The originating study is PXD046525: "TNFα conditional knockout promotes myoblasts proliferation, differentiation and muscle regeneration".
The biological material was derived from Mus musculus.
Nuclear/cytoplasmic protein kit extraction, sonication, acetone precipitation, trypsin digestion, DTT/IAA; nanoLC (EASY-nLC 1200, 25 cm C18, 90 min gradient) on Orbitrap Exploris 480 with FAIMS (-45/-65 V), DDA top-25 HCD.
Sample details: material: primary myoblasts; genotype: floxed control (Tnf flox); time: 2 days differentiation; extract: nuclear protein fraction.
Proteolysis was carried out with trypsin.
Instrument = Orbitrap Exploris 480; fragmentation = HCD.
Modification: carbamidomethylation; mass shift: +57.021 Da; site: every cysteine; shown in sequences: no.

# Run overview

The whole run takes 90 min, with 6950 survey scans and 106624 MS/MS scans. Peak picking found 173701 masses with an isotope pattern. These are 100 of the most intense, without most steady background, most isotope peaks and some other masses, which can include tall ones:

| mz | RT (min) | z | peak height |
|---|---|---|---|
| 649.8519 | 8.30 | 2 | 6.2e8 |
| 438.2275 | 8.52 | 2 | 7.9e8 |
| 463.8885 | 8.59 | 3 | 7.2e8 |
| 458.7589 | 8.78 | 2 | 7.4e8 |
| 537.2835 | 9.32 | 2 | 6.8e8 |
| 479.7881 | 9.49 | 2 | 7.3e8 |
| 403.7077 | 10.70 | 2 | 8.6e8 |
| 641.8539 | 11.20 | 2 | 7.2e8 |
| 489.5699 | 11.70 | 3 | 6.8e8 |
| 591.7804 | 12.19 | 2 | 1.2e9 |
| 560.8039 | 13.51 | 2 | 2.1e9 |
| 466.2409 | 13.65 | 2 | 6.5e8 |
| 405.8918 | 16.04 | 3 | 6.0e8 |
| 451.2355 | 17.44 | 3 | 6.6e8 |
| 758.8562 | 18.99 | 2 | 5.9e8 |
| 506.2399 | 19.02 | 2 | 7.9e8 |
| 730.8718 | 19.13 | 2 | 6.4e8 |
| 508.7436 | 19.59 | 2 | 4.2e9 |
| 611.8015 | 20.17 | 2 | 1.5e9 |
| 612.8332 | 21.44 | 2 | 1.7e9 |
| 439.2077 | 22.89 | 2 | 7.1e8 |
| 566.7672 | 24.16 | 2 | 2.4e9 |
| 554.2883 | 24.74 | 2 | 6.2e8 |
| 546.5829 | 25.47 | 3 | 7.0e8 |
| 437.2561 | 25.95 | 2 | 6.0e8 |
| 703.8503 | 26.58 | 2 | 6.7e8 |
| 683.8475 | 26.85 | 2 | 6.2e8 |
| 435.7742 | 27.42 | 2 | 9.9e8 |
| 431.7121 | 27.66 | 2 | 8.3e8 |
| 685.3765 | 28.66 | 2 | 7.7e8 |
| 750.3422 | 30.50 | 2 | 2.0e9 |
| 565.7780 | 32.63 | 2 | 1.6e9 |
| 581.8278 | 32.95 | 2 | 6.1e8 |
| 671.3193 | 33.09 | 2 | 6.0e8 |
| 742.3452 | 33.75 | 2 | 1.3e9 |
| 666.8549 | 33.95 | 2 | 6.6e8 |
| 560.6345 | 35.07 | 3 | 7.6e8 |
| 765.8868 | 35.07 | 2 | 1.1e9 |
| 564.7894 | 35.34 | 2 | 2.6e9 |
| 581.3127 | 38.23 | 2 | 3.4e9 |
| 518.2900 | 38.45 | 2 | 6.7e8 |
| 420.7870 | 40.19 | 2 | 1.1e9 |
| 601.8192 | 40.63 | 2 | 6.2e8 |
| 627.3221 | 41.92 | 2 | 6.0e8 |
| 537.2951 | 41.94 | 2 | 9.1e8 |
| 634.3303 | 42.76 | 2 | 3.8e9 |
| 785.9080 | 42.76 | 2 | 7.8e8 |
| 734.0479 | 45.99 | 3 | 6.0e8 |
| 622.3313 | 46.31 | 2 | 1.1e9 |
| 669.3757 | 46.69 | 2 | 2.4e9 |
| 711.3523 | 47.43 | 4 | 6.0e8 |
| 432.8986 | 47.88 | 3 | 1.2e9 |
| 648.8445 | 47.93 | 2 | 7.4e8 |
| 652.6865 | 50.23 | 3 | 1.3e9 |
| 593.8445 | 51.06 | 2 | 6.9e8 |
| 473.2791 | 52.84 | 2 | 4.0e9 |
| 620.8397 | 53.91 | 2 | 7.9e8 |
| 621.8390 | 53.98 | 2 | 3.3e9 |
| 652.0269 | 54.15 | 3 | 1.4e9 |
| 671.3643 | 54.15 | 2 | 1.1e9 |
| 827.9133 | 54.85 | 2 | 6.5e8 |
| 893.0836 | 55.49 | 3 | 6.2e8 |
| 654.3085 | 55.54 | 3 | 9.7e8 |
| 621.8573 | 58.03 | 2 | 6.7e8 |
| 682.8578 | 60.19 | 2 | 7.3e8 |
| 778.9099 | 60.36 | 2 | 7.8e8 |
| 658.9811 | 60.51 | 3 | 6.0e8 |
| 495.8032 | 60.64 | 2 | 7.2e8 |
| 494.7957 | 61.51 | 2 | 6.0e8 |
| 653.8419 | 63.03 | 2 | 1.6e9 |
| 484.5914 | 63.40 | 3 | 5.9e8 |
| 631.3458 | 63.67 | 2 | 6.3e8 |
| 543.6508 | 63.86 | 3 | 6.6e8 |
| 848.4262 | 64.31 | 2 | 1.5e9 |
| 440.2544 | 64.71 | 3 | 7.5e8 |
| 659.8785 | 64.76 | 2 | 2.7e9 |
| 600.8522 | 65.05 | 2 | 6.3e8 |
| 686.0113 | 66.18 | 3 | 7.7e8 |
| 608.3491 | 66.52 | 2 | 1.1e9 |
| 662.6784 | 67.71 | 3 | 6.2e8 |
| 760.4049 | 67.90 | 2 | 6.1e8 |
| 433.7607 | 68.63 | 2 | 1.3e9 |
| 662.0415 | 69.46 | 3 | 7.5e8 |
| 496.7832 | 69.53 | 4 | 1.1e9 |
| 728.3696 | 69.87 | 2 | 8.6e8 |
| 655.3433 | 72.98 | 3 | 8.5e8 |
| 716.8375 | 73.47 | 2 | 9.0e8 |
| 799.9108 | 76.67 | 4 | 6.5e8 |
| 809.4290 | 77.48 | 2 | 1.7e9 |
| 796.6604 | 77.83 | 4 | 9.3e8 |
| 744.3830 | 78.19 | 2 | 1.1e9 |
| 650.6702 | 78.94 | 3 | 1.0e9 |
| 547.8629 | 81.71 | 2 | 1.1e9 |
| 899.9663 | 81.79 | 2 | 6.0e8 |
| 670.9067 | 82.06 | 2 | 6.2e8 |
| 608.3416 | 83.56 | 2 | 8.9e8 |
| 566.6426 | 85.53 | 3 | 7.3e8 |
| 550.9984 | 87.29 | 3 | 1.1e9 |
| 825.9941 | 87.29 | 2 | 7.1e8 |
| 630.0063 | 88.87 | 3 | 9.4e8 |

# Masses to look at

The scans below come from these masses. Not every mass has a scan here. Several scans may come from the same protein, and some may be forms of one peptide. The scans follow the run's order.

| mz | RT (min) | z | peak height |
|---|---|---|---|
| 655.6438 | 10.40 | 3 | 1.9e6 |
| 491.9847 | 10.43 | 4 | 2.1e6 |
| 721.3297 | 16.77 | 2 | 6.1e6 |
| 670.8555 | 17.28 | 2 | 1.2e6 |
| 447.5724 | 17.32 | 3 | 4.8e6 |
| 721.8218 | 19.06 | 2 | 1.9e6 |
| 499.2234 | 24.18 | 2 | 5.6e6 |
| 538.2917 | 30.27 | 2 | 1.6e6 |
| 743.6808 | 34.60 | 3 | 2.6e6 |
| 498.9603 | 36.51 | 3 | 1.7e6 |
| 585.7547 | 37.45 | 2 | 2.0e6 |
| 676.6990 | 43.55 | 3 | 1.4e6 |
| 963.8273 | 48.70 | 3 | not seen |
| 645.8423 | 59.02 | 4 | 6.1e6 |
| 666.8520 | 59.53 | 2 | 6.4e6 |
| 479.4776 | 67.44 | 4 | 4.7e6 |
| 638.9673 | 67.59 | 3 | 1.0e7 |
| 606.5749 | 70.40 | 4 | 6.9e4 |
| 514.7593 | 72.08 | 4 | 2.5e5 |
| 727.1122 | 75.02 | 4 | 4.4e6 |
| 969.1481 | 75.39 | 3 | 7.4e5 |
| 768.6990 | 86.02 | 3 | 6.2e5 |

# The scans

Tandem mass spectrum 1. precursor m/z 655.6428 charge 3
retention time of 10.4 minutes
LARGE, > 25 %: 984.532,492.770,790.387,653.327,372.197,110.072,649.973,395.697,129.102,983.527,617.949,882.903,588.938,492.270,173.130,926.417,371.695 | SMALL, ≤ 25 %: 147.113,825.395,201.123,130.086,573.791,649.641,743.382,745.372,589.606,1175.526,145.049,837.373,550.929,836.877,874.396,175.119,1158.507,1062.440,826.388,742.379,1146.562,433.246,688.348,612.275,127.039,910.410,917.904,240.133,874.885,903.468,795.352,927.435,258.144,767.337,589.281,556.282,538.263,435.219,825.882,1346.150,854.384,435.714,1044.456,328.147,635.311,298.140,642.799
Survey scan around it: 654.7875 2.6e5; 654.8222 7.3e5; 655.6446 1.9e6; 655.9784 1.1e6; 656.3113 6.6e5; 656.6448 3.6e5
Leading candidate: LSDCNKENTLHGYGTQK (0.99)
From: TRIO and F-actin-binding protein (Triobp, Q99KW3)
Fragment matches:
* 147.113 = y1
* 433.246 = y4
* 653.327 = y6
* 790.387 = y7
* 395.697 = y7^2
* 903.468 = y8
* 688.348 = y12^2
* 745.372 = y13^2
* 825.395 = y14^2
* 882.903 = y15^2
* 588.938 = y15^3
* 926.417 = y16^2
* 617.949 = y16^3
* 201.123 = b2
* 1062.440 = b9
* 1175.526 = b10
* 795.352 = b14^2
* 129.102 = y1-H2O
* 130.086 = y1-NH3
* 258.144 = y2-NH3
* 635.311 = y6-H2O
* 874.396 = y15-NH3^2
* 917.904 = y16-NH3^2
* 298.140 = b3-H2O
* 1044.456 = b9-H2O
* 1158.507 = b10-NH3
* 836.877 = b15-H2O^2
* 837.373 = b15-NH3^2
* 173.130 = a2
* 649.641 = precursor-H2O^3
* 649.973 = precursor-NH3^3
* 110.072 = imm H

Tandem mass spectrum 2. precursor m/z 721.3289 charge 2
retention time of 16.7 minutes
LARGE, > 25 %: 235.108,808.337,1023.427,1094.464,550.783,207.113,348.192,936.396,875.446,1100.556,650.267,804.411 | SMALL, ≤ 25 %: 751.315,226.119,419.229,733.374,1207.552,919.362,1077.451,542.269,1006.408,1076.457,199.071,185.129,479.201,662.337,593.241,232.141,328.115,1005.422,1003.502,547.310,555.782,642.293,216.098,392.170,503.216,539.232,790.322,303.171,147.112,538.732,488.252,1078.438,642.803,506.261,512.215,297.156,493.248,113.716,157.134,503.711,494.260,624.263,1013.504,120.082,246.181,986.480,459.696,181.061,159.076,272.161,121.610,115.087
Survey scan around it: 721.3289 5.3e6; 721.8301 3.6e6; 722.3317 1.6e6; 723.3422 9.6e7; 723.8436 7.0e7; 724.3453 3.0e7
Leading candidate: SFIASQGTGNSCGR (0.99)
From: TRIO and F-actin-binding protein (Triobp, Q99KW3)
Fragment matches:
* 232.141 = y2
* 392.170 = y3
* 479.201 = y4
* 593.241 = y5
* 650.267 = y6
* 751.315 = y7
* 808.337 = y8
* 936.396 = y9
* 1023.427 = y10
* 512.215 = y10^2
* 1094.464 = y11
* 1207.552 = y12
* 235.108 = b2
* 348.192 = b3
* 419.229 = b4
* 506.261 = b5
* 790.322 = y8-H2O
* 919.362 = y9-NH3
* 459.696 = y9-H2O^2
* 1005.422 = y10-H2O
* 1006.408 = y10-NH3
* 503.216 = y10-H2O^2
* 1076.457 = y11-H2O
* 538.732 = y11-H2O^2
* 488.252 = b5-H2O
* 207.113 = a2
* 157.134 = int IA-CO
* 159.076 = int AS
* 185.129 = int IA
* 216.098 = int SQ
* 272.161 = int IAS
* 120.082 = imm F
* 539.232 = y11-H2O^2 isotope
* 1077.451 = y11-H2O isotope

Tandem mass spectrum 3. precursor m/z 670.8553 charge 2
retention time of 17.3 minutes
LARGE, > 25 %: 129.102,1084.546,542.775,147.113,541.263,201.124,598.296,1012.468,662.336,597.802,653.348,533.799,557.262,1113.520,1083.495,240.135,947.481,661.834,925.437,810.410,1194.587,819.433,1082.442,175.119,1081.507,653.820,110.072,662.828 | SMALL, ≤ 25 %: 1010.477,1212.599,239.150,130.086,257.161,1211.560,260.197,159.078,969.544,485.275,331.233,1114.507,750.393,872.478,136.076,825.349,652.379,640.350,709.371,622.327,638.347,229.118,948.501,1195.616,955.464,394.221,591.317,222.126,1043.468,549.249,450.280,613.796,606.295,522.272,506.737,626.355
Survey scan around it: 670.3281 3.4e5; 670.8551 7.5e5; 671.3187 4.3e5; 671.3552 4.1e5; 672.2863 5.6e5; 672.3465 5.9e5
Leading candidate: KQHQLDMEALK (0.99)
From: TRIO and F-actin-binding protein (Triobp, Q99KW3)
Fragment matches:
* 147.113 = y1
* 260.197 = y2
* 331.233 = y3
* 591.317 = y5
* 819.433 = y7
* 947.481 = y8
* 1084.546 = y9
* 542.775 = y9^2
* 1212.599 = y10
* 257.161 = b2
* 394.221 = b3
* 522.272 = b4
* 750.393 = b6
* 1010.477 = b8
* 1081.507 = b9
* 541.263 = b9^2
* 1194.587 = b10
* 597.802 = b10^2
* 129.102 = y1-H2O
* 130.086 = y1-NH3
* 598.296 = y10-NH3^2
* 239.150 = b2-H2O
* 240.135 = b2-NH3
* 662.336 = precursor-NH3^2
* 201.124 = int LD-CO
* 229.118 = int LD
* 110.072 = imm H

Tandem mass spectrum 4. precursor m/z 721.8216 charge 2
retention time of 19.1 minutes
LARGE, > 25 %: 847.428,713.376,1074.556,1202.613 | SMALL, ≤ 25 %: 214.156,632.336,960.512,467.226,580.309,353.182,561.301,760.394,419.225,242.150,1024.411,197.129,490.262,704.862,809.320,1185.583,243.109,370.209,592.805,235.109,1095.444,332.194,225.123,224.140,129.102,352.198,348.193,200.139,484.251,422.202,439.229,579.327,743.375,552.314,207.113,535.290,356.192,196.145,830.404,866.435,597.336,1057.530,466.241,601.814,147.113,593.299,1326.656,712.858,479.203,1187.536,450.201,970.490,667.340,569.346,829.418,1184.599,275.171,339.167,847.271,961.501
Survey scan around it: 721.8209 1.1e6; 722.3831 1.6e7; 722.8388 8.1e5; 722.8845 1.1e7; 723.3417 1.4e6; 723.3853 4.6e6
Leading candidate: SFIASQGTGN[Deamidated]SCGR (0.45)
From: TRIO and F-actin-binding protein (Triobp, Q99KW3), if the peptide is right
Fragment matches:
* 479.203 = y4
* 809.320 = y8
* 1024.411 = y10
* 1095.444 = y11
* 235.109 = b2
* 348.193 = b3
* 419.225 = b4
* 207.113 = a2

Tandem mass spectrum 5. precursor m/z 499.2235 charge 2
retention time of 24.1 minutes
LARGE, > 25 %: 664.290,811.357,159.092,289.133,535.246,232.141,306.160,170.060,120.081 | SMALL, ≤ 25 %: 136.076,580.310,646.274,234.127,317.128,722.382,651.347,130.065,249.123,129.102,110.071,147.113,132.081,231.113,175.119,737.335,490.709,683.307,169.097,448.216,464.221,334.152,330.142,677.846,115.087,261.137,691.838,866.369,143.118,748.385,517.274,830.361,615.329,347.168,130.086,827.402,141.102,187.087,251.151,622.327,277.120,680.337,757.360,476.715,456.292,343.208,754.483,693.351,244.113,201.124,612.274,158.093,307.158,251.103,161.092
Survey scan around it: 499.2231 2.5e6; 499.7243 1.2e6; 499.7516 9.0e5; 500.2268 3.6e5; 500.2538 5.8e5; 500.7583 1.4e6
Leading candidate: WFESTDGR (0.99)
From: TRIO and F-actin-binding protein (Triobp, Q99KW3)
Fragment matches:
* 175.119 = y1
* 232.141 = y2
* 347.168 = y3
* 448.216 = y4
* 535.246 = y5
* 664.290 = y6
* 811.357 = y7
* 334.152 = b2
* 158.093 = y1-NH3
* 330.142 = y3-NH3
* 646.274 = y6-H2O
* 306.160 = a2
* 490.709 = precursor-NH3^2
* 249.123 = int FE-CO
* 277.120 = int FE
* 120.081 = imm F
* 159.092 = imm W

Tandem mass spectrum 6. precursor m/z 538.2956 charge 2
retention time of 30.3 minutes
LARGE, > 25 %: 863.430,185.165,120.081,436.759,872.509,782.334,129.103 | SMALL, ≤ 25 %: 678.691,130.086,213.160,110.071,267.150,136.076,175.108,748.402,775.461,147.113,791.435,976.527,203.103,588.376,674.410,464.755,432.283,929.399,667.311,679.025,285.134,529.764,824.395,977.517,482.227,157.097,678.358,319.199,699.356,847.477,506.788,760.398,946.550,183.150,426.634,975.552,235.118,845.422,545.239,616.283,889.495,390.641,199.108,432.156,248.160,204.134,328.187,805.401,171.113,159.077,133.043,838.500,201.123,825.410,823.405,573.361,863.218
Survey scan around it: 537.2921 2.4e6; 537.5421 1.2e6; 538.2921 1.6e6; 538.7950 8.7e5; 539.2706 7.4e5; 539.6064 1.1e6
Leading candidate: VIDCGVLATK (0.99)
From: NK-tumor recognition protein (Nktr, P30415)
Fragment matches:
* 147.113 = y1
* 248.160 = y2
* 319.199 = y3
* 432.283 = y4
* 588.376 = y6
* 748.402 = y7
* 863.430 = y8
* 213.160 = b2
* 328.187 = b3
* 545.239 = b5
* 129.103 = y1-H2O
* 130.086 = y1-NH3
* 845.422 = y8-H2O
* 185.165 = a2
* 432.156 = int DCGV
* 133.043 = imm C(cam)
Apparently also in the isolation window: TTPTTLALEK [z=2] - b2 203.103, y5 573.361, y6 674.410, y7 775.461, y8 872.509

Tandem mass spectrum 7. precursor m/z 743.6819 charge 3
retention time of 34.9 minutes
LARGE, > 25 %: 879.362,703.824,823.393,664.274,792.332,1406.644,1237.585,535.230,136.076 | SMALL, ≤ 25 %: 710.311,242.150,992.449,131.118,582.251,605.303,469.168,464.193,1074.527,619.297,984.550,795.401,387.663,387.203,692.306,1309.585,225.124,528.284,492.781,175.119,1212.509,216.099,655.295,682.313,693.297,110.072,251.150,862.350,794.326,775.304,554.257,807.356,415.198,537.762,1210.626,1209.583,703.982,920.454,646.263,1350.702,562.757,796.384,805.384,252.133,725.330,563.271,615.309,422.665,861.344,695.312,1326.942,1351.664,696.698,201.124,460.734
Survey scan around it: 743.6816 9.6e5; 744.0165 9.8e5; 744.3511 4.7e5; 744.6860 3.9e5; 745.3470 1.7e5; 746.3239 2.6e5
Leading candidate: LQEDSHIPPGYISQEACER (0.99)
From: TRIO and F-actin-binding protein (Triobp, Q99KW3)
Fragment matches:
* 175.119 = y1
* 464.193 = y3
* 535.230 = y4
* 664.274 = y5
* 792.332 = y6
* 879.362 = y7
* 992.449 = y8
* 1309.585 = y11
* 655.295 = y11^2
* 1406.644 = y12
* 703.824 = y12^2
* 242.150 = b2
* 710.311 = b6
* 823.393 = b7
* 920.454 = b8
* 1074.527 = b10
* 537.762 = b10^2
* 1237.585 = b11
* 619.297 = b11^2
* 646.263 = y5-H2O
* 775.304 = y6-NH3
* 387.663 = y6-H2O^2
* 695.312 = y12-NH3^2
* 225.124 = b2-NH3
* 692.306 = b6-H2O
* 805.384 = b7-H2O
* 682.313 = a6
* 795.401 = a7
* 201.124 = int IS
* 216.099 = int SQ
* 251.150 = int HI
* 252.133 = int PPG
* 415.198 = int PPGY
* 469.168 = int EDSH
* 528.284 = int PPGYI
* 110.072 = imm H
* 136.076 = imm Y

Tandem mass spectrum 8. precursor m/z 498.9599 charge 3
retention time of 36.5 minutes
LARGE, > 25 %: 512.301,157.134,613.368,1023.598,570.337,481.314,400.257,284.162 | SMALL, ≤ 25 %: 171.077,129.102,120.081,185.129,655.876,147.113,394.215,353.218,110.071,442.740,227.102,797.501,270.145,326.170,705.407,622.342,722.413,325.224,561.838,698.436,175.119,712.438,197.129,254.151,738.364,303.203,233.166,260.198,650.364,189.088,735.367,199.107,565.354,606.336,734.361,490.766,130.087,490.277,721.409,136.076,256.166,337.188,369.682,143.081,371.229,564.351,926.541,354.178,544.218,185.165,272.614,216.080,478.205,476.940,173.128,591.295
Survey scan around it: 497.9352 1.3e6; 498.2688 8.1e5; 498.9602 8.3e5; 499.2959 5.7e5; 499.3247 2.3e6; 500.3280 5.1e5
Leading candidate: ALSTVPEVKPQGLR (0.99)
From: NK-tumor recognition protein (Nktr, P30415)
Fragment matches:
* 175.119 = y1
* 570.337 = y5
* 698.436 = y6
* 797.501 = y7
* 926.541 = y8
* 1023.598 = y9
* 512.301 = y9^2
* 561.838 = y10^2
* 655.876 = y12^2
* 185.129 = b2
* 254.151 = b3-H2O
* 157.134 = a2
* 325.224 = int VKP
* 326.170 = int VPE

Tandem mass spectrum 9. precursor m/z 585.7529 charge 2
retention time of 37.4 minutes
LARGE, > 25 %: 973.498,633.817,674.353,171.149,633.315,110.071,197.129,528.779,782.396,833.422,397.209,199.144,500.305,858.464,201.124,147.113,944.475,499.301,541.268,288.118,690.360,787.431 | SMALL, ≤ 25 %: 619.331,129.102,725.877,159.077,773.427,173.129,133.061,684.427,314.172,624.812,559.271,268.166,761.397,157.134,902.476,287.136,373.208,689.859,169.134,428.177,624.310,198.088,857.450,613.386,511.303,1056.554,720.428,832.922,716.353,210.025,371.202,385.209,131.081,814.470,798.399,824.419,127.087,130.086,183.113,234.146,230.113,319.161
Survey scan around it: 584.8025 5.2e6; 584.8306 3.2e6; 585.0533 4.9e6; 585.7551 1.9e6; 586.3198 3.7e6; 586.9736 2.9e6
Leading candidate: [Acetyl]-ADCYTELEK (0.90)
From: Protein S100-A16 (S100a16, Q9D708)
Fragment matches:
* 147.113 = y1
* 619.331 = y5
* 782.396 = y6
* 129.102 = y1-H2O
* 130.086 = y1-NH3
Apparently also in the isolation window: VVDALGNAIDGK [z=2] - b2 199.144, b3 314.172, y3 319.161, b4 385.209, y8 787.431, y9 858.464, y10 973.498

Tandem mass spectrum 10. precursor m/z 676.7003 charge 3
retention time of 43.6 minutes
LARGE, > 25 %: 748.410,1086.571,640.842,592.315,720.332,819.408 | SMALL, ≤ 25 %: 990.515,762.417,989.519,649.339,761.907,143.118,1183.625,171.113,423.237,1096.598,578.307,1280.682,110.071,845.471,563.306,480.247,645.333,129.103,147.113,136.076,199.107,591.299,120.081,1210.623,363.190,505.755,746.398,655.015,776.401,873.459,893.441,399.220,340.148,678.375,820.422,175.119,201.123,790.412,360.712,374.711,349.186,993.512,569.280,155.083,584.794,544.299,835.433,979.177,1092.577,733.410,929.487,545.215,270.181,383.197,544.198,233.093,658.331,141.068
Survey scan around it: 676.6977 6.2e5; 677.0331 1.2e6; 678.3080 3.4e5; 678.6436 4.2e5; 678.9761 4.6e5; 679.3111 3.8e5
Leading candidate: AVVAQHAAPPPGIVEIDSEK (0.99)
From: AT-rich interactive domain-containing protein 2 (Arid2, E9Q7E2)
Fragment matches:
* 147.113 = y1
* 363.190 = y3
* 591.299 = y5
* 720.332 = y6
* 819.408 = y7
* 989.519 = y9
* 1086.571 = y10
* 1183.625 = y11
* 592.315 = y11^2
* 1280.682 = y12
* 640.842 = y12^2
* 929.487 = y18^2
* 171.113 = b2
* 270.181 = b3
* 748.410 = b8
* 374.711 = b8^2
* 845.471 = b9
* 423.237 = b9^2
* 1096.598 = b12
* 129.103 = y1-H2O
* 835.433 = y16-H2O^2
* 143.118 = a2
* 155.083 = int PG
* 349.186 = int PPPG
* 110.071 = imm H
* 990.515 = y9 isotope

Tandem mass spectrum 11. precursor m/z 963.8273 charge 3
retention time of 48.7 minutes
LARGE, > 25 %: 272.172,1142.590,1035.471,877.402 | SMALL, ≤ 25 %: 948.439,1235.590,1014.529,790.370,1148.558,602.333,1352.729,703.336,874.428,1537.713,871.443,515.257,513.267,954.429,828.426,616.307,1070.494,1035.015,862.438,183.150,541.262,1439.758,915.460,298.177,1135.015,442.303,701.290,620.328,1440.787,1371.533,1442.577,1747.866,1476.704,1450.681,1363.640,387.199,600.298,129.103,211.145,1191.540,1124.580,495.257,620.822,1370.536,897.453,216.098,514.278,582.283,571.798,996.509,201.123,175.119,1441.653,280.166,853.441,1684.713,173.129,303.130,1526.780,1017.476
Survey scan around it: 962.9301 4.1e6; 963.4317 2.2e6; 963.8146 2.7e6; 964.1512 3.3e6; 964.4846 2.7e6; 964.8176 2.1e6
Leading candidate: unidentified

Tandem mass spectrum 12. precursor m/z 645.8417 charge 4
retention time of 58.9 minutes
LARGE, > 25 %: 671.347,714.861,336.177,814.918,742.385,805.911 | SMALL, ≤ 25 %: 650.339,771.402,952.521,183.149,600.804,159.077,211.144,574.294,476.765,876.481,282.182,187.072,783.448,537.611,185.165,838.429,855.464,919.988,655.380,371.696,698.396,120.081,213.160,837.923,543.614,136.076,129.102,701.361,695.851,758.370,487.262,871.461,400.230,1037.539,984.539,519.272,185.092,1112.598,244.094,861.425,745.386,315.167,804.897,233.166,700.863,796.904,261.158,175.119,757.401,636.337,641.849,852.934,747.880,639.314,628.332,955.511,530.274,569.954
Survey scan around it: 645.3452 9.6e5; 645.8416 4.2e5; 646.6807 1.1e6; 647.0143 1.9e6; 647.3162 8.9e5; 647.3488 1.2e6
Leading candidate: KADGPRPSLDYVELSPLAPSSPQR (0.99)
From: TRIO and F-actin-binding protein (Triobp, Q99KW3)
Fragment matches:
* 175.119 = y1
* 400.230 = y3
* 487.262 = y4
* 574.294 = y5
* 671.347 = y6
* 336.177 = y6^2
* 742.385 = y7
* 371.696 = y7^2
* 855.464 = y8
* 952.521 = y9
* 476.765 = y9^2
* 315.167 = b3
* 1037.539 = b10
* 519.272 = b10^2
* 600.804 = b11^2
* 650.339 = b12^2
* 714.861 = b13^2
* 771.402 = b14^2
* 814.918 = b15^2
* 543.614 = b15^3
* 919.988 = b17^2
* 955.511 = b18^2
* 805.911 = b15-H2O^2
* 183.149 = int PL-CO
* 185.092 = int PS
* 211.144 = int PL
* 282.182 = int PLA
* 136.076 = imm Y
Apparently also in the isolation window: DAGEGLLAVQITDPEGKPK [z=3] - b2 187.072, b3 244.094, y6 655.380, y9 984.539, y10 1112.598

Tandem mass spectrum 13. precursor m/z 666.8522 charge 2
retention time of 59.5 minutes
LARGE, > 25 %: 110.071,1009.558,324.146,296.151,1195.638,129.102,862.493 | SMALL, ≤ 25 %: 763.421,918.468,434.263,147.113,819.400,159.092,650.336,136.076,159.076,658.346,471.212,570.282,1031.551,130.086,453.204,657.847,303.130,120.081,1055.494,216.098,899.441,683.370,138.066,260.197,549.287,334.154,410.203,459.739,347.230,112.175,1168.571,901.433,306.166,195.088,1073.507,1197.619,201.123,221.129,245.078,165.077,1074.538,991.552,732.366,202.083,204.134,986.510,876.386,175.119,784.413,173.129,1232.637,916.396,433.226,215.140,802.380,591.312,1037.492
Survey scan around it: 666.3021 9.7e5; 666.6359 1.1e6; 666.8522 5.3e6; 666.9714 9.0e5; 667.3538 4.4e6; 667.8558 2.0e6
Leading candidate: HWFVLTDSSLK (0.99)
From: TRIO and F-actin-binding protein (Triobp, Q99KW3)
Fragment matches:
* 147.113 = y1
* 260.197 = y2
* 347.230 = y3
* 434.263 = y4
* 549.287 = y5
* 650.336 = y6
* 763.421 = y7
* 862.493 = y8
* 1009.558 = y9
* 1195.638 = y10
* 324.146 = b2
* 471.212 = b3
* 570.282 = b4
* 683.370 = b5
* 784.413 = b6
* 899.441 = b7
* 1073.507 = b9
* 129.102 = y1-H2O
* 130.086 = y1-NH3
* 991.552 = y9-H2O
* 453.204 = b3-H2O
* 1055.494 = b9-H2O
* 1168.571 = b10-H2O
* 296.151 = a2
* 657.847 = precursor-H2O^2
* 173.129 = int SL-CO
* 201.123 = int SL
* 215.140 = int LT
* 334.154 = int WF
* 433.226 = int WFV
* 110.071 = imm H
* 120.081 = imm F
* 159.092 = imm W
* 658.346 = precursor-H2O^2 isotope

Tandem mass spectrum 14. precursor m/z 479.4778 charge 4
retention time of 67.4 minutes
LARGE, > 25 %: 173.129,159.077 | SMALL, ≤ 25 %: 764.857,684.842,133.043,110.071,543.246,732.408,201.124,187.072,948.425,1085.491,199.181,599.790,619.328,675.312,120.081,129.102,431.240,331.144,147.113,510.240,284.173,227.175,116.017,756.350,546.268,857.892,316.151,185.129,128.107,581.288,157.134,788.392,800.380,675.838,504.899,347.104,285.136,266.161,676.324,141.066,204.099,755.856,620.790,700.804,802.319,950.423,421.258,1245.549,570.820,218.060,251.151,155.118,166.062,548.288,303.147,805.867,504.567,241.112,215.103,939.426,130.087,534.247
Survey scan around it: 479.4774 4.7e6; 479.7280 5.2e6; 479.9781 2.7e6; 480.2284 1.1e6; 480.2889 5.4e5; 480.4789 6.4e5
Leading candidate: TVDACGLIHCIEDFHK (0.99)
From: Lipoma-preferred partner homolog (Lpp, Q8BFW7)
Fragment matches:
* 147.113 = y1
* 284.173 = y2
* 431.240 = y3
* 546.268 = y4
* 675.312 = y5
* 788.392 = y6
* 948.425 = y7
* 1085.491 = y8
* 543.246 = y8^2
* 599.790 = y9^2
* 684.842 = y11^2
* 764.857 = y12^2
* 510.240 = y12^3
* 800.380 = y13^2
* 857.892 = y14^2
* 201.124 = b2
* 316.151 = b3
* 620.790 = b11^2
* 129.102 = y1-H2O
* 130.087 = y1-NH3
* 266.161 = y2-H2O
* 534.247 = y8-H2O^2
* 675.838 = y11-H2O^2
* 676.324 = y11-NH3^2
* 755.856 = y12-H2O^2
* 756.350 = y12-NH3^2
* 173.129 = a2
* 159.077 = int DA-CO
* 187.072 = int DA
* 199.181 = int LI-CO
* 215.103 = int VD
* 218.060 = int CG
* 227.175 = int LI
* 251.151 = int IH
* 285.136 = int FH
* 331.144 = int CGL
* 347.104 = int DAC
* 421.258 = int GLIH
* 110.071 = imm H
* 120.081 = imm F
* 133.043 = imm C(cam)

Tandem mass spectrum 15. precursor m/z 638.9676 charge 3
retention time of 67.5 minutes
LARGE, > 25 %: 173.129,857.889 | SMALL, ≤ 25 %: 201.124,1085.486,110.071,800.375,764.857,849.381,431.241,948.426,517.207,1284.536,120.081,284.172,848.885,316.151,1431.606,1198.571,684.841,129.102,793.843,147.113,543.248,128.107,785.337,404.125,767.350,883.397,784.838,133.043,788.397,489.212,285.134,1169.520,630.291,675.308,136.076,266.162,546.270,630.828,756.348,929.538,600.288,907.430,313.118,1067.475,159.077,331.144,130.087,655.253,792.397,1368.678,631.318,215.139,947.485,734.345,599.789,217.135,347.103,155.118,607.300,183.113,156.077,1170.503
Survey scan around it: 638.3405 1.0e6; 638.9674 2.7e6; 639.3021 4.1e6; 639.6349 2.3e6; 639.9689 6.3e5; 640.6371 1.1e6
The same neutral mass as scan 14, in a different charge state and at about the same time. Recurring here: scan 14's y7, y8, y8^2, y9^2, y11^2, y12^2, y13^2 and y14^2.
Leading candidate: TVDACGLIHCIEDFHK (0.99)
From: Lipoma-preferred partner homolog (Lpp, Q8BFW7)
Fragment matches:
* 147.113 = y1
* 284.172 = y2
* 431.241 = y3
* 546.270 = y4
* 675.308 = y5
* 788.397 = y6
* 948.426 = y7
* 1085.486 = y8
* 543.248 = y8^2
* 1198.571 = y9
* 599.789 = y9^2
* 1368.678 = y11
* 684.841 = y11^2
* 764.857 = y12^2
* 800.375 = y13^2
* 857.889 = y14^2
* 907.430 = y15^2
* 201.124 = b2
* 316.151 = b3
* 129.102 = y1-H2O
* 130.087 = y1-NH3
* 266.162 = y2-H2O
* 1067.475 = y8-H2O
* 756.348 = y12-NH3^2
* 848.885 = y14-H2O^2
* 849.381 = y14-NH3^2
* 183.113 = b2-H2O
* 173.129 = a2
* 285.134 = int FH
* 331.144 = int CGL
* 347.103 = int DAC
* 404.125 = int DACG
* 110.071 = imm H
* 120.081 = imm F
* 133.043 = imm C(cam)
* 600.288 = y9^2 isotope

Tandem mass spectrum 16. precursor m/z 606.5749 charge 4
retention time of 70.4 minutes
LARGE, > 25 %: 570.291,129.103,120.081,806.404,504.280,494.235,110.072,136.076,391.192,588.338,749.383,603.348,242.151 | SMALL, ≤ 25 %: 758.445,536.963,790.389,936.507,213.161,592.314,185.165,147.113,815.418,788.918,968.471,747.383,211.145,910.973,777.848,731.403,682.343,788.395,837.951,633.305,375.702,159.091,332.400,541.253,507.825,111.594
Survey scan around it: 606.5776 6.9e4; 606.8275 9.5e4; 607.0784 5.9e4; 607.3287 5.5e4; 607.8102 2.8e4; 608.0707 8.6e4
Leading candidate: KQHQLDMEALKQELQVLSER (0.90)
From: TRIO and F-actin-binding protein (Triobp, Q99KW3)
Fragment matches:
* 391.192 = y3
* 504.280 = y4
* 603.348 = y5
* 731.403 = y6
* 375.702 = b6^2
* 541.253 = b9^2
* 790.389 = b13^2
* 910.973 = b15^2
* 120.081 = b2-H2O^2
* 837.951 = b14-H2O^2
* 494.235 = int HQLD
* 110.072 = imm H

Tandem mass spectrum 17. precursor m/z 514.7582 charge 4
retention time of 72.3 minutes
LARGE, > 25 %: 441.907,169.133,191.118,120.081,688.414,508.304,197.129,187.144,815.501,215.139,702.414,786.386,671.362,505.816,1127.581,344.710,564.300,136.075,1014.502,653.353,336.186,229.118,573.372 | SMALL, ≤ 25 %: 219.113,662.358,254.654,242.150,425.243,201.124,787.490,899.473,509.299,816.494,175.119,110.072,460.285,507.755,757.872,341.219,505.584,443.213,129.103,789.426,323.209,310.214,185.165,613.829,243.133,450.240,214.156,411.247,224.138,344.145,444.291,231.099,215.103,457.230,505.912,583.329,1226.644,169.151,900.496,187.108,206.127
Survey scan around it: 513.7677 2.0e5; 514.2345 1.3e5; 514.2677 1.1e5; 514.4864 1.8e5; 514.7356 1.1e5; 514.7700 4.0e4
Leading candidate: unidentified

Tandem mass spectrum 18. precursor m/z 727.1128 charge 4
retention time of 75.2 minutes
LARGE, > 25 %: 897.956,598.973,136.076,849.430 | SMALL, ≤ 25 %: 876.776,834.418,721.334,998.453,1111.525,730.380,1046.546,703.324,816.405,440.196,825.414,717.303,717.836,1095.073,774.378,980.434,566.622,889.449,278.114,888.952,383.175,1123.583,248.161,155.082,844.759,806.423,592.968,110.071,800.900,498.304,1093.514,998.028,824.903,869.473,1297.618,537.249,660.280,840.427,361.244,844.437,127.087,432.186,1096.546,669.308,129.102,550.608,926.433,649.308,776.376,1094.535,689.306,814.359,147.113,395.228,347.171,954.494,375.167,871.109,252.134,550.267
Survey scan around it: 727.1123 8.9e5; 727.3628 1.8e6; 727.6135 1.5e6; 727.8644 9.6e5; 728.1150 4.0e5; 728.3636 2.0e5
Leading candidate: GGYPGPMGPPSIPPSFRPEDELEHLTK (0.99)
From: Lipoma-preferred partner homolog (Lpp, Q8BFW7)
Fragment matches:
* 147.113 = y1
* 248.161 = y2
* 361.244 = y3
* 498.304 = y4
* 869.473 = y7
* 800.900 = y13^2
* 849.430 = y14^2
* 566.622 = y14^3
* 897.956 = y15^2
* 598.973 = y15^3
* 954.494 = y16^2
* 1046.546 = y18^2
* 1095.073 = y19^2
* 730.380 = y19^3
* 1123.583 = y20^2
* 825.414 = y22^3
* 876.776 = y24^3
* 278.114 = b3
* 375.167 = b4
* 432.186 = b5
* 660.280 = b7
* 717.303 = b8
* 814.359 = b9
* 1111.525 = b12
* 129.102 = y1-H2O
* 840.427 = y14-H2O^2
* 888.952 = y15-H2O^2
* 889.449 = y15-NH3^2
* 980.434 = b11-H2O
* 1093.514 = b12-H2O
* 347.171 = a4
* 689.306 = a8
* 127.087 = int PG-CO
* 155.082 = int PG
* 252.134 = int PGP
* 383.175 = int PGPM
* 395.228 = int PPSI
* 440.196 = int PGPMG
* 537.249 = int PGPMGP
* 110.071 = imm H
* 136.076 = imm Y

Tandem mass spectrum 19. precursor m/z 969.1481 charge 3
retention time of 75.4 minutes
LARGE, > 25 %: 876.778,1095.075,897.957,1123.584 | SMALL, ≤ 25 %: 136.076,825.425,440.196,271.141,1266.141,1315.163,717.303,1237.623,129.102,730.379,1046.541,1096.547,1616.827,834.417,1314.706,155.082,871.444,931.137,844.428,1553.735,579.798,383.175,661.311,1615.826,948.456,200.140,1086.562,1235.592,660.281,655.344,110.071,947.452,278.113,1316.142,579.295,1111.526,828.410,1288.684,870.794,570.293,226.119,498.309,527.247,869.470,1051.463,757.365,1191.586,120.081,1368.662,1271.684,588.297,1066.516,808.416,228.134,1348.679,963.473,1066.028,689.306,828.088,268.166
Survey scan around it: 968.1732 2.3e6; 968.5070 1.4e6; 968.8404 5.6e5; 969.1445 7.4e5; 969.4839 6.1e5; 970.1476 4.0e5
The same neutral mass as scan 18, at another charge and at about the same time. The peaks in common include that scan's b12, y4, y7, y15^2, y18^2, y19^2, y20^2 and y24^3.
Leading candidate: GGYPGPMGPPSIPPSFRPEDELEHLTK (0.90)
From: Lipoma-preferred partner homolog (Lpp, Q8BFW7)
Fragment matches:
* 498.309 = y4
* 869.470 = y7
* 897.957 = y15^2
* 1046.541 = y18^2
* 1095.075 = y19^2
* 1123.584 = y20^2
* 1237.623 = y22^2
* 1266.141 = y23^2
* 876.778 = y24^3
* 931.137 = y25^3
* 278.113 = b3
* 660.281 = b7
* 717.303 = b8
* 1111.526 = b12
* 129.102 = y1-H2O
* 1348.679 = y11-H2O
* 1086.562 = y19-NH3^2
* 689.306 = a8
* 963.473 = precursor-NH3^3
* 383.175 = int PGPM
* 440.196 = int PGPMG
* 110.071 = imm H
* 120.081 = imm F
* 136.076 = imm Y

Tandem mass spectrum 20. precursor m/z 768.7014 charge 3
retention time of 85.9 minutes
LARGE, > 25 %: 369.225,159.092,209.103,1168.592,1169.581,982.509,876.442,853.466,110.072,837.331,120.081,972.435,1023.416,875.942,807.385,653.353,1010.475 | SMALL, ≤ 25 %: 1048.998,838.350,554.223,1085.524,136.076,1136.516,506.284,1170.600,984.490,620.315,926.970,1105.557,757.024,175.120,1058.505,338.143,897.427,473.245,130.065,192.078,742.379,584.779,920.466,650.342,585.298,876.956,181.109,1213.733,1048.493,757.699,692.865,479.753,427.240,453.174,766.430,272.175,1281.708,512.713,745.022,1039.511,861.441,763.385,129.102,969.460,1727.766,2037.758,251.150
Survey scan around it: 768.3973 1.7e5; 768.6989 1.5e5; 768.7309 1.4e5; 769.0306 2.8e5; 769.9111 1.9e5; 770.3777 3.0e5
Leading candidate: AHEDTPGEWIWESLFHPPR (0.99)
From: AT-rich interactive domain-containing protein 2 (Arid2, E9Q7E2)
Fragment matches:
* 175.120 = y1
* 272.175 = y2
* 369.225 = y3
* 506.284 = y4
* 653.353 = y5
* 766.430 = y6
* 853.466 = y7
* 427.240 = y7^2
* 982.509 = y8
* 1168.592 = y9
* 875.942 = y14^2
* 1048.493 = y17^2
* 745.022 = y18^3
* 209.103 = b2
* 338.143 = b3
* 453.174 = b4
* 554.223 = b5
* 837.331 = b8
* 1023.416 = b9
* 1136.516 = b10
* 1039.511 = y17-H2O^2
* 181.109 = a2
* 110.072 = imm H
* 120.081 = imm F
* 159.092 = imm W
* 876.442 = y14^2 isotope
* 1048.998 = y17^2 isotope

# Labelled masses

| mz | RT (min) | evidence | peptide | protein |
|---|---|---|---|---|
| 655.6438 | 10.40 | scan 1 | LSDCNKENTLHGYGTQK | Triobp |
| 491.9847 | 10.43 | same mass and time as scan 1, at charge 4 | LSDCNKENTLHGYGTQK | Triobp |
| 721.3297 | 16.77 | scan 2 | SFIASQGTGNSCGR | Triobp |
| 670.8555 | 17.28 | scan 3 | KQHQLDMEALK | Triobp |
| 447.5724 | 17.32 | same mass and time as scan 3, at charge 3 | KQHQLDMEALK | Triobp |
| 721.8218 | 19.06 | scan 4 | SFIASQGTGN[Deamidated]SCGR (only a guess) | Triobp, if the peptide is right |
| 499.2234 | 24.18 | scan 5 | WFESTDGR | Triobp |
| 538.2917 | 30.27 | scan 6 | VIDCGVLATK | Nktr |
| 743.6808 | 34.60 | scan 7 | LQEDSHIPPGYISQEACER | Triobp |
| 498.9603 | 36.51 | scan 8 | ALSTVPEVKPQGLR | Nktr |
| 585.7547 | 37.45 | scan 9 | [Acetyl]-ADCYTELEK | S100a16 |
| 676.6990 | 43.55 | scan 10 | AVVAQHAAPPPGIVEIDSEK | Arid2 |
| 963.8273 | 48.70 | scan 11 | unassigned | - |
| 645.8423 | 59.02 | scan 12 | KADGPRPSLDYVELSPLAPSSPQR | Triobp |
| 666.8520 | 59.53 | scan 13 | HWFVLTDSSLK | Triobp |
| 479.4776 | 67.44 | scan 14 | TVDACGLIHCIEDFHK | Lpp |
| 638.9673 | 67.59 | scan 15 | TVDACGLIHCIEDFHK | Lpp |
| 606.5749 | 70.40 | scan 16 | KQHQLDMEALKQELQVLSER | Triobp |
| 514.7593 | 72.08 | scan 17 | unassigned | - |
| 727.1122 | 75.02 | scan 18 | GGYPGPMGPPSIPPSFRPEDELEHLTK | Lpp |
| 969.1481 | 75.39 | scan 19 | GGYPGPMGPPSIPPSFRPEDELEHLTK | Lpp |
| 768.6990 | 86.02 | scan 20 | AHEDTPGEWIWESLFHPPR | Arid2 |

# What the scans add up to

- Scans 1, 2, 3, 5, 7, 12, 13 and 16: 8 peptides of TRIO and F-actin-binding protein (Triobp, Q99KW3). These scans cover residues 1459-1469, 1546-1562, 1584-1607, 1639-1646, 1745-1763, 1839-1858 and 1910-1923 of its 2014 residues. Scan 4 may belong here too.
- Scans 6 and 8: 2 peptides of NK-tumor recognition protein (Nktr, P30415). These scans cover residues 170-179 and 1241-1254 of its 1453 residues.
- Scans 10 and 20: 2 peptides of AT-rich interactive domain-containing protein 2 (Arid2, E9Q7E2). These scans cover residues 256-274 and 503-522 of its 1828 residues.
- Scans 14, 15, 18 and 19: 2 peptides of Lipoma-preferred partner homolog (Lpp, Q8BFW7). These scans cover residues 373-399 and 516-531 of its 613 residues.